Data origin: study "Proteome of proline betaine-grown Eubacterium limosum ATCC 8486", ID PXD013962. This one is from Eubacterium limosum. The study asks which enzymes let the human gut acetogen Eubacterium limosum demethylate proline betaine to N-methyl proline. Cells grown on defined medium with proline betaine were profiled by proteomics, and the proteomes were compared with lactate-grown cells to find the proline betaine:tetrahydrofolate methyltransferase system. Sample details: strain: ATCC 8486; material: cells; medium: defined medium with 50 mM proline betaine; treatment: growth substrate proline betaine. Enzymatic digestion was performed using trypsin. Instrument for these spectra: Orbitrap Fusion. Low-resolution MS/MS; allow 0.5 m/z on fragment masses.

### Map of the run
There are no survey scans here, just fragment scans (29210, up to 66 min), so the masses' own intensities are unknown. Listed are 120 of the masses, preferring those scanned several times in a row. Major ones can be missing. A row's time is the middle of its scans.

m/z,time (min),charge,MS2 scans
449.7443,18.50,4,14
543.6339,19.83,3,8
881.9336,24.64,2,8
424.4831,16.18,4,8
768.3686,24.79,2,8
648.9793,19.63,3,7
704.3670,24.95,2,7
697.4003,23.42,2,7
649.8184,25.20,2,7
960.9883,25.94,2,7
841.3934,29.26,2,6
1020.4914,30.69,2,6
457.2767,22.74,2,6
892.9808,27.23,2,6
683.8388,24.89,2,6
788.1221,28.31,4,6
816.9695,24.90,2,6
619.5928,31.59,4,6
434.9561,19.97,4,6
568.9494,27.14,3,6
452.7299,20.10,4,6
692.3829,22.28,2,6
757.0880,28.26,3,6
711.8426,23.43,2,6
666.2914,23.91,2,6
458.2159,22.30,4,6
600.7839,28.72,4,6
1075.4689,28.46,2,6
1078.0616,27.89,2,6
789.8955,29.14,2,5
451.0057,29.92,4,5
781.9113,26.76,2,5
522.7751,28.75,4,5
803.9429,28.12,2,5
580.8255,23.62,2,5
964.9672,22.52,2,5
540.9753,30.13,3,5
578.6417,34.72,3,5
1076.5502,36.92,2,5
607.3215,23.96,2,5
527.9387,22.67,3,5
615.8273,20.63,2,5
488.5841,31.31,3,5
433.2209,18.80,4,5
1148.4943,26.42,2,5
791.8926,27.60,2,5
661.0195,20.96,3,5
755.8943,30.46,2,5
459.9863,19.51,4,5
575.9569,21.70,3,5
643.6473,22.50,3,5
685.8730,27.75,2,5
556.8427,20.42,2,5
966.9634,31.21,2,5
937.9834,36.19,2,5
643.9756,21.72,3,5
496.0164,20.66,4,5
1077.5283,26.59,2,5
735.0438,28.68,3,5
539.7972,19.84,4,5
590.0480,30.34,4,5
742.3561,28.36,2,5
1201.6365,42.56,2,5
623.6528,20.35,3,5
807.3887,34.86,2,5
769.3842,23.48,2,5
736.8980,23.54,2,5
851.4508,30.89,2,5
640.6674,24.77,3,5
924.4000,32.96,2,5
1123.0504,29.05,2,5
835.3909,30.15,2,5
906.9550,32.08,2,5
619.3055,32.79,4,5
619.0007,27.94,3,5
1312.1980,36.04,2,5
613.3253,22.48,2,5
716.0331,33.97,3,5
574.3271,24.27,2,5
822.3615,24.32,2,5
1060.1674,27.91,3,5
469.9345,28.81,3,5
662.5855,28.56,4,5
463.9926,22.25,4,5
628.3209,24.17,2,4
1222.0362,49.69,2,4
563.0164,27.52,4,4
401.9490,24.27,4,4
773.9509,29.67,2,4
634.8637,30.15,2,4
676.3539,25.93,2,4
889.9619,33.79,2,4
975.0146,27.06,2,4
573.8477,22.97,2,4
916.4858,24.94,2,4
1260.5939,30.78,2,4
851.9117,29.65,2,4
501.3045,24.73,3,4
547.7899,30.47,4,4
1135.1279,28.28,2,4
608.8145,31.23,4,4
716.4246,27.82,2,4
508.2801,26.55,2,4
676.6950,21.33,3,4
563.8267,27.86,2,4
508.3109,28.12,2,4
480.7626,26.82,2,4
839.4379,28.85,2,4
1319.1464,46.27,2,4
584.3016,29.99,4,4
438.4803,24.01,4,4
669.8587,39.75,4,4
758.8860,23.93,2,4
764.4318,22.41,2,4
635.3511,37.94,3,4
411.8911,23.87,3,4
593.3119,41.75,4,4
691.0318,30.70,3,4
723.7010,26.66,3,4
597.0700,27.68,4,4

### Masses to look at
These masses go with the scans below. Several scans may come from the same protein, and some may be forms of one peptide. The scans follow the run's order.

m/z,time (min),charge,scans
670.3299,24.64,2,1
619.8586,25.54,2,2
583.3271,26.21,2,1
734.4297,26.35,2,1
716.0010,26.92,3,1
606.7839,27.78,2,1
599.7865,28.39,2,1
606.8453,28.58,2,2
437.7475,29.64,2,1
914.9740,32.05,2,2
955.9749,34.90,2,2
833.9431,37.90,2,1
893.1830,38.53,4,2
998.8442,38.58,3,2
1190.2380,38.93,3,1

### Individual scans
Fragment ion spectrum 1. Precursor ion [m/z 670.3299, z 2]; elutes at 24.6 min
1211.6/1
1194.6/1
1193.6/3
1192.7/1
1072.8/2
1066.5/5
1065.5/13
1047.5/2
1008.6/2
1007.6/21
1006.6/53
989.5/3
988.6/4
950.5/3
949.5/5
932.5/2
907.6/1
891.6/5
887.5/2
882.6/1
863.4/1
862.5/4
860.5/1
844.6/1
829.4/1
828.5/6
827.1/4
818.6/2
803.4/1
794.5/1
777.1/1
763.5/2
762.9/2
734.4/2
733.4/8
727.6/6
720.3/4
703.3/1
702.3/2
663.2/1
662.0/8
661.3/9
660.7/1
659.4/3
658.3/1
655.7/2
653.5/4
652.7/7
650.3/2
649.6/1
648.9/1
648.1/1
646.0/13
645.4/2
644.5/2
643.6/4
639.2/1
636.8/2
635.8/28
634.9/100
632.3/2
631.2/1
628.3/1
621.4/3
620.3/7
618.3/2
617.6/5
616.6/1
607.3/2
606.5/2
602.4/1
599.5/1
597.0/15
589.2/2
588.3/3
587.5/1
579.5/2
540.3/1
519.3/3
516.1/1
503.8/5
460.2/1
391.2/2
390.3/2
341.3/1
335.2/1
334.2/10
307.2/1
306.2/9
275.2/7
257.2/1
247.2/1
Fragment matches: 275.2 = y2; 306.2 = a2; 334.2 = b2; 390.3 = y3; 391.2 = b3; 503.8 = y9^2+; 519.3 = y4; 597.0 = y10^2+; 620.3 = y5; 621.4 = y5 isotope; 661.3 = precursor-H2O^2+; 720.3 = b6; 733.4 = y6; 734.4 = y6 isotope; 862.5 = y7; 863.4 = y7 isotope; 949.5 = y8; 950.5 = b8; 988.6 = y9-H2O; 1006.6 = y9; 1007.6 = y9 isotope; 1047.5 = b9-H2O; 1065.5 = b9; 1066.5 = b9 isotope; 1193.6 = b10; 1194.6 = b10 isotope
Possible sequences:
#1 FWGSELTEDKK | 99%

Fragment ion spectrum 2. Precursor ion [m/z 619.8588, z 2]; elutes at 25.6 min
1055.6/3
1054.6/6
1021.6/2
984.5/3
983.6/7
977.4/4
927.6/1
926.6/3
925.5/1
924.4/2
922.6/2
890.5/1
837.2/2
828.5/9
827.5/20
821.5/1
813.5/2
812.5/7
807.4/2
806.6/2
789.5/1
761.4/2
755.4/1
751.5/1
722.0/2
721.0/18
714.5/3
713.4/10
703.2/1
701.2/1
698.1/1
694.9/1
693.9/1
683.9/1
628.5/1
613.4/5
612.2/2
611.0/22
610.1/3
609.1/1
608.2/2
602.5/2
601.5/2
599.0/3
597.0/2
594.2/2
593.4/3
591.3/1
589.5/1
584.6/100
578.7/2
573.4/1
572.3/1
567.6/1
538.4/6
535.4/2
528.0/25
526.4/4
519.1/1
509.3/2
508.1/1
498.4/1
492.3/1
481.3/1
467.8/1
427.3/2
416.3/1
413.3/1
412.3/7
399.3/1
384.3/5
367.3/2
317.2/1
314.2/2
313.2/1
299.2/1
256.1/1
Fragment matches: 384.3 = a5; 412.3 = b5; 413.3 = b5 isotope; 509.3 = b6-NH3; 526.4 = b6; 528.0 = y11^2+; 584.6 = y12^2+; 611.0 = precursor-H2O^2+; 713.4 = y7; 714.5 = y7 isotope; 827.5 = y8; 828.5 = y8 isotope; 926.6 = y9; 927.6 = y9 isotope; 983.6 = y10; 984.5 = y10 isotope; 1021.6 = b11; 1054.6 = y11; 1055.6 = y11 isotope
Possible sequences:
#1 ALAGVNPAEVVAK | 99%

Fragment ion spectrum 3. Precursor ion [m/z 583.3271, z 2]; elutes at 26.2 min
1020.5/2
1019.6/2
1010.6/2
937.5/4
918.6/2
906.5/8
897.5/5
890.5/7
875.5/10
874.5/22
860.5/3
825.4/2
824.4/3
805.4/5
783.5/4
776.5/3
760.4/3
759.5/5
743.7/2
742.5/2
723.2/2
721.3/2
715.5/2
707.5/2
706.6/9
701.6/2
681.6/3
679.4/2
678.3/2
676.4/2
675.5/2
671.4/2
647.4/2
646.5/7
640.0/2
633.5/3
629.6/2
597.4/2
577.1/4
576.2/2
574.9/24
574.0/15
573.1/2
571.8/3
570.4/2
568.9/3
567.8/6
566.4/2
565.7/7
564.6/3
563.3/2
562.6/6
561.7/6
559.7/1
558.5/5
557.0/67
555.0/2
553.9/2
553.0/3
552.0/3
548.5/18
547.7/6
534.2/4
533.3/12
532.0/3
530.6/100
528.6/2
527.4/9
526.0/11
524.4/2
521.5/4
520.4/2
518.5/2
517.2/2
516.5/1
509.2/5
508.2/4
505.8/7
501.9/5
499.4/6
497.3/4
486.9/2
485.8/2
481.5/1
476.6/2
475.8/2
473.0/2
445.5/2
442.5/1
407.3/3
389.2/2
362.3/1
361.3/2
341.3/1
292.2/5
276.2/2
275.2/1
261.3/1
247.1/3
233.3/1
Fragment matches: 292.2 = b2; 407.3 = b3; 520.4 = b4; 533.3 = y5; 534.2 = y5 isotope; 633.5 = b5; 646.5 = y6; 647.4 = y6 isotope; 742.5 = y7-NH3; 759.5 = y7; 760.4 = y7 isotope; 805.4 = b7; 874.5 = y8; 875.5 = y8 isotope
Possible sequences:
#1 YKDILGDLTK | 99%

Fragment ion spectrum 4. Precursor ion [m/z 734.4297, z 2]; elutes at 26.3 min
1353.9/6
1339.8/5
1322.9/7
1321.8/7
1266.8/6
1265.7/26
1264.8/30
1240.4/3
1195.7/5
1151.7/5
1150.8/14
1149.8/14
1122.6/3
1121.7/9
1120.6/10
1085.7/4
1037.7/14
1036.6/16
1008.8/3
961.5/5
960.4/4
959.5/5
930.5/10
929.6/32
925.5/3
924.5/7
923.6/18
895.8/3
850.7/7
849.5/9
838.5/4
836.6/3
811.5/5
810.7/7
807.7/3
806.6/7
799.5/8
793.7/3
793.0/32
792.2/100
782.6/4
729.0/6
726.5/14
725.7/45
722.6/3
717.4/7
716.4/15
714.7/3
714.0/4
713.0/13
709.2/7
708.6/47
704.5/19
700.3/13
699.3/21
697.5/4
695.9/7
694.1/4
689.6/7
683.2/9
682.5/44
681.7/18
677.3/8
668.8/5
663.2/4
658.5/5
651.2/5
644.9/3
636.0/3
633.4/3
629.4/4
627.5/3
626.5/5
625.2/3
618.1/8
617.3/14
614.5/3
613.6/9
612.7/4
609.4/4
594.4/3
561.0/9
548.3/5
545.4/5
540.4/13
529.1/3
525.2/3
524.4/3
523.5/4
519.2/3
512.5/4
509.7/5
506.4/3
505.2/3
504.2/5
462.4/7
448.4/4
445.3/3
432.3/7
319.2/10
Fragment matches: 319.2 = y3; 432.3 = y4; 545.4 = y5; 594.4 = b5; 658.5 = y6; 725.7 = precursor-H2O^2+; 923.6 = b8; 924.5 = b8 isotope; 1036.6 = b9; 1037.7 = b9 isotope; 1149.8 = b10; 1195.7 = y11-NH3; 1264.8 = b11; 1265.7 = b11 isotope; 1321.8 = b12; 1322.9 = b12 isotope
Possible sequences:
#1 VRQPLSEIIIDGK | 99%

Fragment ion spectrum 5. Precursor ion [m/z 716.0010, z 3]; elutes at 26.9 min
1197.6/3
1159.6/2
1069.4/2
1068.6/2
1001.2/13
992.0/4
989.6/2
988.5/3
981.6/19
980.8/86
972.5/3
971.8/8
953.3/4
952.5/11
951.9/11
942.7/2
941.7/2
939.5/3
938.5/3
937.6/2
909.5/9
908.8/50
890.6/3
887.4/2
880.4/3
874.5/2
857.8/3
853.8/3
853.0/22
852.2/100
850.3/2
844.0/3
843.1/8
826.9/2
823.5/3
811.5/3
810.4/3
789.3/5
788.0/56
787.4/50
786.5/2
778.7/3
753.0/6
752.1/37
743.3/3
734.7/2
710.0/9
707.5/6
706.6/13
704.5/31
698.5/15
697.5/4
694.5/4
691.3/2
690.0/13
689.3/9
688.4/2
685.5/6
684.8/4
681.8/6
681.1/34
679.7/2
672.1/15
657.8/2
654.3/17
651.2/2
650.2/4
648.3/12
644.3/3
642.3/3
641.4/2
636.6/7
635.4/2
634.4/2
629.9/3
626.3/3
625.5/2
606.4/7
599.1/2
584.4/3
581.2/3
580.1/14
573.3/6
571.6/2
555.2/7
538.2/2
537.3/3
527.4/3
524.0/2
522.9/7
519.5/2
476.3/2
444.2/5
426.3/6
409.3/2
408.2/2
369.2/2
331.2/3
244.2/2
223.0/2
Fragment matches: 244.2 = b3; 331.2 = b4; 444.2 = b5; 522.9 = y10^2+; 573.3 = b6; 580.1 = y11^2+ or b12^2+; 644.3 = b7; 654.3 = y19^3+; 672.1 = y13^2+; 710.0 = precursor-H2O^3+; 752.1 = y14^2+; 787.4 = y15^2+; 850.3 = y8; 852.2 = y16^2+; 908.8 = y17^2+; 951.9 = y18^2+; 980.8 = y19^2+; 988.5 = b10; 989.6 = b10 isotope; 1159.6 = b12
Possible sequences:
#1 GEGSLEAC(cam)ALNGHEAAFGVEK | 99%

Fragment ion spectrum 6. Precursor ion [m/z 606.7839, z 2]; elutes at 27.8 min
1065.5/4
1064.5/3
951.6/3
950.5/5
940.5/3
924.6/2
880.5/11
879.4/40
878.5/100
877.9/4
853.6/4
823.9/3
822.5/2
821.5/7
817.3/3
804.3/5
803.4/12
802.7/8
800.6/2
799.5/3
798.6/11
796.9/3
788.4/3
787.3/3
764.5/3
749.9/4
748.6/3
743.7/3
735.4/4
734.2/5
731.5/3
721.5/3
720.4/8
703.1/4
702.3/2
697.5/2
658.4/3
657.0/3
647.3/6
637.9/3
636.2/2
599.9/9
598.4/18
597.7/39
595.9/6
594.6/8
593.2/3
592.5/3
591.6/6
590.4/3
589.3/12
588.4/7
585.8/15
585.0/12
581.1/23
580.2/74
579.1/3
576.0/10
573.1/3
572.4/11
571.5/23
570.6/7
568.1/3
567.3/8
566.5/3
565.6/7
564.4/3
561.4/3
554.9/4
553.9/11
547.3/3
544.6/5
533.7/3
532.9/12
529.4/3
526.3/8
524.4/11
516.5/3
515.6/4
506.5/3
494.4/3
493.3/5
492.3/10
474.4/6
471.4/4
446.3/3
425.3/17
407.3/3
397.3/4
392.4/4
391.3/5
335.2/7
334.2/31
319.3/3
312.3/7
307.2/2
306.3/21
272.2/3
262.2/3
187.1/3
Fragment matches: 262.2 = y2; 306.3 = a2; 334.2 = b2; 492.3 = y4; 532.9 = y9^2+; 589.3 = b5-H2O; 590.4 = b5-H2O isotope; 597.7 = precursor-H2O^2+; 702.3 = b6-H2O; 720.4 = b6; 721.5 = b6 isotope; 803.4 = b7-H2O or y7-H2O; 878.5 = y8; 879.4 = y8 isotope; 950.5 = b8; 951.6 = b8 isotope; 1064.5 = y9; 1065.5 = b9
Possible sequences:
#1 FWGSELTEDK isolated at M+1 | 99%

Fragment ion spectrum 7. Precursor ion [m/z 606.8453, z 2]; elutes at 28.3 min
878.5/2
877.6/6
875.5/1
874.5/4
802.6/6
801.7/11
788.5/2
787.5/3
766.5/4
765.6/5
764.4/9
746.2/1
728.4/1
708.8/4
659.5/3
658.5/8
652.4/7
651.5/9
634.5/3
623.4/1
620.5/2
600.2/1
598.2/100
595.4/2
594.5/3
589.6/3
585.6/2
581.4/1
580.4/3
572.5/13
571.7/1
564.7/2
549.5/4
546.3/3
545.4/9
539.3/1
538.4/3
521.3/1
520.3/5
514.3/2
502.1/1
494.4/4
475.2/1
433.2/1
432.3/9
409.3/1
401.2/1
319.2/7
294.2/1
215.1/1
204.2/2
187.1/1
Against scan 4, this peptide measures about 255.17 Da lighter. Shared peaks include that scan's y3, y4, y5 and y6.
Fragment matches: 204.2 = y2; 319.2 = y3; 432.3 = y4; 433.2 = y4 isotope; 494.4 = y9^2+; 538.4 = b5-NH3; 539.3 = b5-NH3 isotope; 545.4 = y5; 546.3 = y5 isotope; 598.2 = precursor-H2O^2+; 651.5 = b6-NH3; 658.5 = y6; 659.5 = y6 isotope; 764.4 = b7-NH3; 765.6 = b7-NH3 isotope; 787.5 = y7; 788.5 = y7 isotope; 874.5 = y8; 875.5 = y8 isotope; 877.6 = b8-NH3; 878.5 = b8-NH3 isotope
Possible sequences:
#1 QPLSEIIIDGK | 99%

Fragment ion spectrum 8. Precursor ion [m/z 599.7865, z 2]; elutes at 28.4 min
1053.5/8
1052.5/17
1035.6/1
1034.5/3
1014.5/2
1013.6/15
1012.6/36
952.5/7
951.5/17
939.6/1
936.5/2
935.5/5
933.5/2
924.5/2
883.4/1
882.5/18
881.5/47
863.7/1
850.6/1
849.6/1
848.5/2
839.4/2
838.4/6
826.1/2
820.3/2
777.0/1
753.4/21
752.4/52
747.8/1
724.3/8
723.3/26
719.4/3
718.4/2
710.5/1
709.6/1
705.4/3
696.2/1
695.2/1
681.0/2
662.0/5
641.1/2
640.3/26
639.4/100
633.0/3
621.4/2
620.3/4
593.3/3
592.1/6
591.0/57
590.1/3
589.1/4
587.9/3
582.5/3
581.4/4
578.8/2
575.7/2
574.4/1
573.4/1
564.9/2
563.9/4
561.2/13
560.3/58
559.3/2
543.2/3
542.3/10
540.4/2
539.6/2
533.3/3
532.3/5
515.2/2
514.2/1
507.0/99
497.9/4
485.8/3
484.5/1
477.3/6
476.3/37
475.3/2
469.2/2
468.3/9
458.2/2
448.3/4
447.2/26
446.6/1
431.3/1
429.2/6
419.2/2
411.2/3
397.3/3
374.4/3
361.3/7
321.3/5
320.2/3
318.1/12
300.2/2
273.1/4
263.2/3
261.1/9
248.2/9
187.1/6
Fragment matches: 187.1 = b2; 248.2 = y2; 318.1 = b3; 320.2 = y5^2+; 361.3 = y3; 419.2 = a4; 429.2 = b4-H2O; 447.2 = b4; 448.3 = b4 isotope; 476.3 = y4; 477.3 = y4 isotope; 507.0 = y8^2+; 532.3 = a5; 542.3 = b5-H2O; 543.2 = b5-H2O isotope; 560.3 = b5; 561.2 = b5 isotope; 591.0 = precursor-H2O^2+; 639.4 = y5; 640.3 = y5 isotope; 705.4 = b6-H2O; 723.3 = b6; 724.3 = b6 isotope; 752.4 = y6; 753.4 = y6 isotope; 838.4 = b7; 839.4 = b7 isotope; 881.5 = y7; 882.5 = y7 isotope; 951.5 = b8; 952.5 = b8 isotope; 1012.6 = y8; 1013.6 = y8 isotope; 1034.5 = b9-H2O; 1035.6 = b9-H2O isotope; 1052.5 = b9; 1053.5 = b9 isotope
Possible sequences:
#1 GEMEIYDLTK | 99%

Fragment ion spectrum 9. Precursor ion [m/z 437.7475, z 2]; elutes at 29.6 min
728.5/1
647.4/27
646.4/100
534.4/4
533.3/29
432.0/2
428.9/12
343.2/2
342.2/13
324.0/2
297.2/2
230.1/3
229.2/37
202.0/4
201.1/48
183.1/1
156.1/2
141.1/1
Compared with scan 3, this peptide measures about 291.16 Da lighter. Recurring here: that scan's y5 and y6. Shifted by that mass: scan 3's b4 to 229.2 (b2 here), b5 to 342.2 (b3 here).
Fragment matches: 201.1 = a2; 229.2 = b2; 324.0 = y6^2+; 342.2 = b3; 428.9 = precursor-H2O^2+; 533.3 = y5; 534.4 = y5 isotope; 646.4 = y6; 647.4 = y6 isotope; 728.5 = b7
Possible sequences:
#1 DILGDLTK | 90%

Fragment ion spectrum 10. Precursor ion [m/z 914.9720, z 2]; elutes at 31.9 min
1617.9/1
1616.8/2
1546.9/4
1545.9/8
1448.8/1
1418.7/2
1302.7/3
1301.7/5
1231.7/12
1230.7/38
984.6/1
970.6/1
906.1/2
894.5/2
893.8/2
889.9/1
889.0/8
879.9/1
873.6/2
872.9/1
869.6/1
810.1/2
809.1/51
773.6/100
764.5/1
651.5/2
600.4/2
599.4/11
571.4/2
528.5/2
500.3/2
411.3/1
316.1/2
Fragment matches: 411.3 = y3; 500.3 = a5; 599.4 = b6; 600.4 = b6 isotope; 651.5 = y11^2+; 773.6 = y13^2+; 809.1 = y14^2+; 869.6 = y7; 1230.7 = y10; 1231.7 = y10 isotope; 1301.7 = y11; 1302.7 = y11 isotope; 1545.9 = y13; 1546.9 = y13 isotope
Possible sequences:
#1 LVAPFAPYTSEEIYTK | 99%

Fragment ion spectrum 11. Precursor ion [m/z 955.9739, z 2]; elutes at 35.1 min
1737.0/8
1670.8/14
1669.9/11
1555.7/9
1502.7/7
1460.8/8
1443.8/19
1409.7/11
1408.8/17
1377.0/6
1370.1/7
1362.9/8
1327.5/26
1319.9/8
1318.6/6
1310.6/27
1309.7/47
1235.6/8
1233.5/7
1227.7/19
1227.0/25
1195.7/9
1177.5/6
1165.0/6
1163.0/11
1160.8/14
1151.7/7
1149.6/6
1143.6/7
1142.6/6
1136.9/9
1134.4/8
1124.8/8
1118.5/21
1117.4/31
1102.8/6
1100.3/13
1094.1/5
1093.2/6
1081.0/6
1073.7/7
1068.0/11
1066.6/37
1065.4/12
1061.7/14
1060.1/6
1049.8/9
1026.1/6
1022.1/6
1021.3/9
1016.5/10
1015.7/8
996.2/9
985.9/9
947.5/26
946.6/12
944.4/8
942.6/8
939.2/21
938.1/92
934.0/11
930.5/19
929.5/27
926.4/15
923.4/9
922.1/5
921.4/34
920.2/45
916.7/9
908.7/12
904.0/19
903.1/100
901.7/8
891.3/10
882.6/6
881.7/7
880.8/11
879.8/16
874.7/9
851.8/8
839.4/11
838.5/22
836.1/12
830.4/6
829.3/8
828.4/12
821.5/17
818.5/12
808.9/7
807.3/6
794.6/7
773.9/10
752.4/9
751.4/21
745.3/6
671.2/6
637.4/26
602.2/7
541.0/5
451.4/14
Fragment matches: 451.4 = y3; 637.4 = y4; 751.4 = y5; 752.4 = y5 isotope; 821.5 = y6-NH3; 828.4 = b7-NH3; 838.5 = y6; 839.4 = y6 isotope; 942.6 = b8-H2O; 1066.6 = y8; 1142.6 = b10-H2O; 1143.6 = b10-NH3; 1195.7 = y9; 1309.7 = y10; 1310.6 = y10 isotope; 1408.8 = y11; 1409.7 = y11 isotope; 1460.8 = b12; 1555.7 = y12; 1669.9 = y13; 1670.8 = y13 isotope; 1737.0 = b14
Possible sequences:
#1 IQNFVNEDLSNWYIR | 99%

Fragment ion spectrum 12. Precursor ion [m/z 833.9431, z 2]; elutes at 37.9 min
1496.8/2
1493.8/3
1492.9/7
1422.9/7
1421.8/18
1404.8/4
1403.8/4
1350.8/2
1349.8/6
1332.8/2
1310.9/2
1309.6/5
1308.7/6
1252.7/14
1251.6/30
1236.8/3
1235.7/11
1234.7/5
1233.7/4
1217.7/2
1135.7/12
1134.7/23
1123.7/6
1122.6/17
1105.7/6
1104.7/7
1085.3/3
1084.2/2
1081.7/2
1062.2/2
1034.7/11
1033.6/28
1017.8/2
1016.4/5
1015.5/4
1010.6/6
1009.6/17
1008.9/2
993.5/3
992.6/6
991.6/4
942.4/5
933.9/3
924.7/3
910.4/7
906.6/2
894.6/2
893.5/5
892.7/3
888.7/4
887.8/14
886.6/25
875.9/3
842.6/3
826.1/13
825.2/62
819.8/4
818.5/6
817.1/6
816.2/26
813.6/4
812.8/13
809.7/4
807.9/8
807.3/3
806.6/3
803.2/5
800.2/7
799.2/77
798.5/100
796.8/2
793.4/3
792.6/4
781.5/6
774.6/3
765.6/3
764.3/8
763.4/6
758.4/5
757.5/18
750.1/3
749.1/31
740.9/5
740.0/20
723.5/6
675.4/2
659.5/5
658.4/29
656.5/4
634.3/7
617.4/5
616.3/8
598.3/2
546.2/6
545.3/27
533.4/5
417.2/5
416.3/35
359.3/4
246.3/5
Fragment matches: 246.3 = y2; 359.3 = y3; 416.3 = y4; 417.2 = y4 isotope; 533.4 = b5; 545.3 = y5; 546.2 = y5 isotope; 616.3 = b6-H2O; 634.3 = b6; 658.4 = y6; 659.5 = y6 isotope; 675.4 = y12^2+; 740.0 = y13-H2O^2+; 749.1 = y13^2+; 757.5 = y7; 758.4 = y7 isotope; 763.4 = b7-H2O; 764.3 = b7-NH3; 781.5 = b7; 798.5 = y14^2+; 825.2 = precursor-H2O^2+; 886.6 = y8; 893.5 = b8-NH3; 894.6 = b8-NH3 isotope; 910.4 = b8; 991.6 = b9-H2O; 992.6 = b9-NH3; 993.5 = b9-NH3 isotope; 1009.6 = b9; 1010.6 = b9 isotope; 1015.5 = y9-H2O; 1033.6 = y9; 1034.7 = y9 isotope; 1104.7 = b10-H2O; 1122.6 = b10; 1123.7 = b10 isotope; 1134.7 = y10; 1135.7 = y10 isotope; 1217.7 = y11-H2O; 1233.7 = b11-H2O; 1234.7 = b11-NH3; 1235.7 = y11; 1236.8 = y11 isotope; 1251.6 = b11; 1252.7 = b11 isotope; 1308.7 = b12; 1309.6 = b12 isotope; 1332.8 = y12-NH3; 1349.8 = y12; 1350.8 = y12 isotope; 1403.8 = b13-H2O; 1404.8 = b13-NH3; 1421.8 = b13; 1422.9 = b13 isotope; 1492.9 = b14; 1493.8 = b14 isotope; 1496.8 = y13
Possible sequences:
#1 AVFNTTFEVLEGLAR | 99%

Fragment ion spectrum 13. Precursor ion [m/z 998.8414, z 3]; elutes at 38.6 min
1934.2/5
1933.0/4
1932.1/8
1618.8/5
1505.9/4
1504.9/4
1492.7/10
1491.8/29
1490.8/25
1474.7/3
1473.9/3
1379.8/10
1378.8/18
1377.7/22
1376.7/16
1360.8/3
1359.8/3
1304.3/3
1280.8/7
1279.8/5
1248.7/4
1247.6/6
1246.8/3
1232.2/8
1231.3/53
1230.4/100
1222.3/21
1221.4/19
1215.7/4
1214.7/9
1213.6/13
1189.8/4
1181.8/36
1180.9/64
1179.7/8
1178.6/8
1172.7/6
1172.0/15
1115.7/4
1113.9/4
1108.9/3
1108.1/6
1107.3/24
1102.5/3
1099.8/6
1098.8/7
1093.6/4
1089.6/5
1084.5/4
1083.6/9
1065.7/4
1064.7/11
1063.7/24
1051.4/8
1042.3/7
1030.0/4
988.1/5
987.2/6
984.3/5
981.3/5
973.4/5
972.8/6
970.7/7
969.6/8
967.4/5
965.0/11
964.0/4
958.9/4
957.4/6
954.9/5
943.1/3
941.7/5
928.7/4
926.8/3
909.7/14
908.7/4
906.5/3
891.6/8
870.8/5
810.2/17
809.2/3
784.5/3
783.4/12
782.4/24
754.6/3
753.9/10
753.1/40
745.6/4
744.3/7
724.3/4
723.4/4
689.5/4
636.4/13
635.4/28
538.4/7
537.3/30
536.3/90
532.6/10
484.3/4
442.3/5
Fragment matches: none made
Possible sequences: unassigned

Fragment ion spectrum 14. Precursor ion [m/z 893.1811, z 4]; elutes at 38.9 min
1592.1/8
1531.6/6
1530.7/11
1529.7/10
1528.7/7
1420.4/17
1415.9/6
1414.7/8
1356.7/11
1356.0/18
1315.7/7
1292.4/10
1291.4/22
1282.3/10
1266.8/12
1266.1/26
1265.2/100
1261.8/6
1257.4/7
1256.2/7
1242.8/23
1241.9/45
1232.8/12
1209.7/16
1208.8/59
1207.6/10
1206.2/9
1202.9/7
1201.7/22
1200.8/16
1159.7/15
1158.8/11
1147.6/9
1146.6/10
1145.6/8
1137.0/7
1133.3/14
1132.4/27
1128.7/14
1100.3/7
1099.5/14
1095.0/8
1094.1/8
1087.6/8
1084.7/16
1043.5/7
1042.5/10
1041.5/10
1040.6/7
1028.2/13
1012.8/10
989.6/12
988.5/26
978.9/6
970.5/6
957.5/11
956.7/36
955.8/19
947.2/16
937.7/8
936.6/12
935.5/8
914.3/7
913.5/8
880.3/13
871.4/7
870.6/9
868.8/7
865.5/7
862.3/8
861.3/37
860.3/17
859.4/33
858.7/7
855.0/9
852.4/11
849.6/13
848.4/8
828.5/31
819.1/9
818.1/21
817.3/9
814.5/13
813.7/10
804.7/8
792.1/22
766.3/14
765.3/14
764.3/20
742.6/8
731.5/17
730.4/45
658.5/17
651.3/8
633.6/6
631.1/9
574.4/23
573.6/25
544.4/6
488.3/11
Fragment matches: 544.4 = y9^2+; 658.5 = b12^2+; 730.4 = y6; 731.5 = y6 isotope; 742.6 = b14^2+; 792.1 = b15^2+; 859.4 = y7; 860.3 = y7 isotope; 913.5 = b17^2+; 970.5 = y8-H2O; 988.5 = y8; 989.6 = y8 isotope; 1087.6 = y9; 1158.8 = y10; 1206.2 = b22^2+; 1208.8 = y21^2+; 1241.9 = b23^2+; 1266.8 = y22^2+; 1291.4 = b24^2+; 1315.7 = b12; 1356.0 = b25^2+; 1420.4 = b26^2+; 1592.1 = b29^2+
Possible sequences:
#1 LTDAESVHLADYPAVNEDLIDEAVEEPMDLVR isolated at M+1 | 80%
#2 LTDAESVHLADYPAVN(deam)EDLIDEAVEEPMDLVR | 5%

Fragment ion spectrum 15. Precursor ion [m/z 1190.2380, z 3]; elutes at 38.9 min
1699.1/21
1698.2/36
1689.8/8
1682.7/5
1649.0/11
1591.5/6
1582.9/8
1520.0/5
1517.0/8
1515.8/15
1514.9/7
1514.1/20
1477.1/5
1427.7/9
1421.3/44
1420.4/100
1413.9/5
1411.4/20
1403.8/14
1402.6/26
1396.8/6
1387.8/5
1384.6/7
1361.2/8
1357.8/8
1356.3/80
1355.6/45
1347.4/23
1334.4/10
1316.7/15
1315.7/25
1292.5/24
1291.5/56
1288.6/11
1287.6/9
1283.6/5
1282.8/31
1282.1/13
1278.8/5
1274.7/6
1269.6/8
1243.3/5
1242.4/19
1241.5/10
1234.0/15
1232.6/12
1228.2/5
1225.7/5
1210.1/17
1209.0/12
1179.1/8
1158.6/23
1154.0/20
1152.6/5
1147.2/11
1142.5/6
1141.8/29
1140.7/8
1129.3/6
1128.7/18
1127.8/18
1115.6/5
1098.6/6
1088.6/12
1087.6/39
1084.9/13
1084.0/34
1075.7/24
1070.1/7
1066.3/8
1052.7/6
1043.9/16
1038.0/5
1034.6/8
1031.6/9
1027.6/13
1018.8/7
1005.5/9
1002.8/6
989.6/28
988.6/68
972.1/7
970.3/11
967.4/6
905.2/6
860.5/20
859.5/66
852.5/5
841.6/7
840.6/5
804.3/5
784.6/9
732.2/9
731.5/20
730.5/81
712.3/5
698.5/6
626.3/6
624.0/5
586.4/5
Fragment matches: 698.5 = b7-H2O; 730.5 = y6; 731.5 = y6 isotope; 841.6 = y7-H2O; 859.5 = y7; 860.5 = y7 isotope; 988.6 = y8; 989.6 = y8 isotope; 1027.6 = b19^2+; 1043.9 = y18^2+; 1084.0 = b20^2+; 1087.6 = y9; 1088.6 = y9 isotope; 1127.8 = y20^2+; 1141.8 = b21^2+; 1152.6 = b11; 1158.6 = y10; 1209.0 = y21^2+; 1232.6 = b23-H2O^2+; 1241.5 = b23^2+; 1269.6 = y11-H2O; 1287.6 = y11; 1291.5 = b24^2+; 1315.7 = b12; 1316.7 = b12 isotope; 1355.6 = b25^2+; 1402.6 = y12; 1403.8 = y12 isotope; 1411.4 = b26-H2O^2+; 1420.4 = b26^2+; 1515.8 = y13; 1582.9 = b15; 1698.2 = b31^2+
Possible sequences:
#1 LTDAESVHLADYPAVNEDLIDEAVEEPMDLVR | 99%

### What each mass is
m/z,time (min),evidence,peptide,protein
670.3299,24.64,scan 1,FWGSELTEDKK,ileS
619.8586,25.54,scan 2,ALAGVNPAEVVAK,ileS
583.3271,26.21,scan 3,YKDILGDLTK,ileS
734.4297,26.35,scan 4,VRQPLSEIIIDGK,ileS
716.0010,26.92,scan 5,GEGSLEAC(cam)ALNGHEAAFGVEK,ileS
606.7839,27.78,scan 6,FWGSELTEDK isolated at M+1,ileS
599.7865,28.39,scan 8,GEMEIYDLTK,ileS
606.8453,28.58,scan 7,QPLSEIIIDGK,ileS
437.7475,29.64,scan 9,DILGDLTK,ileS
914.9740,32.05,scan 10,LVAPFAPYTSEEIYTK,ileS
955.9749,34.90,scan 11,IQNFVNEDLSNWYIR,ileS
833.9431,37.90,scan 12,AVFNTTFEVLEGLAR,ileS
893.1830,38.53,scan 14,LTDAESVHLADYPAVNEDLIDEAVEEPMDLVR isolated at M+1 (uncertain),ileS
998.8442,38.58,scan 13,unknown,-
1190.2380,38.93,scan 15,LTDAESVHLADYPAVNEDLIDEAVEEPMDLVR,ileS

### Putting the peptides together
- Scans 1, 2, 3, 4, 5, 6, 7, 8, 9, 10, 11, 12, 14 and 15: 13 peptides of Isoleucine--tRNA ligase (ileS, A0AAC9W1N0). These scans cover residues 699-708, 713-727, 733-806, 823-845, 891-903 and 1017-1037 of its 1039 residues.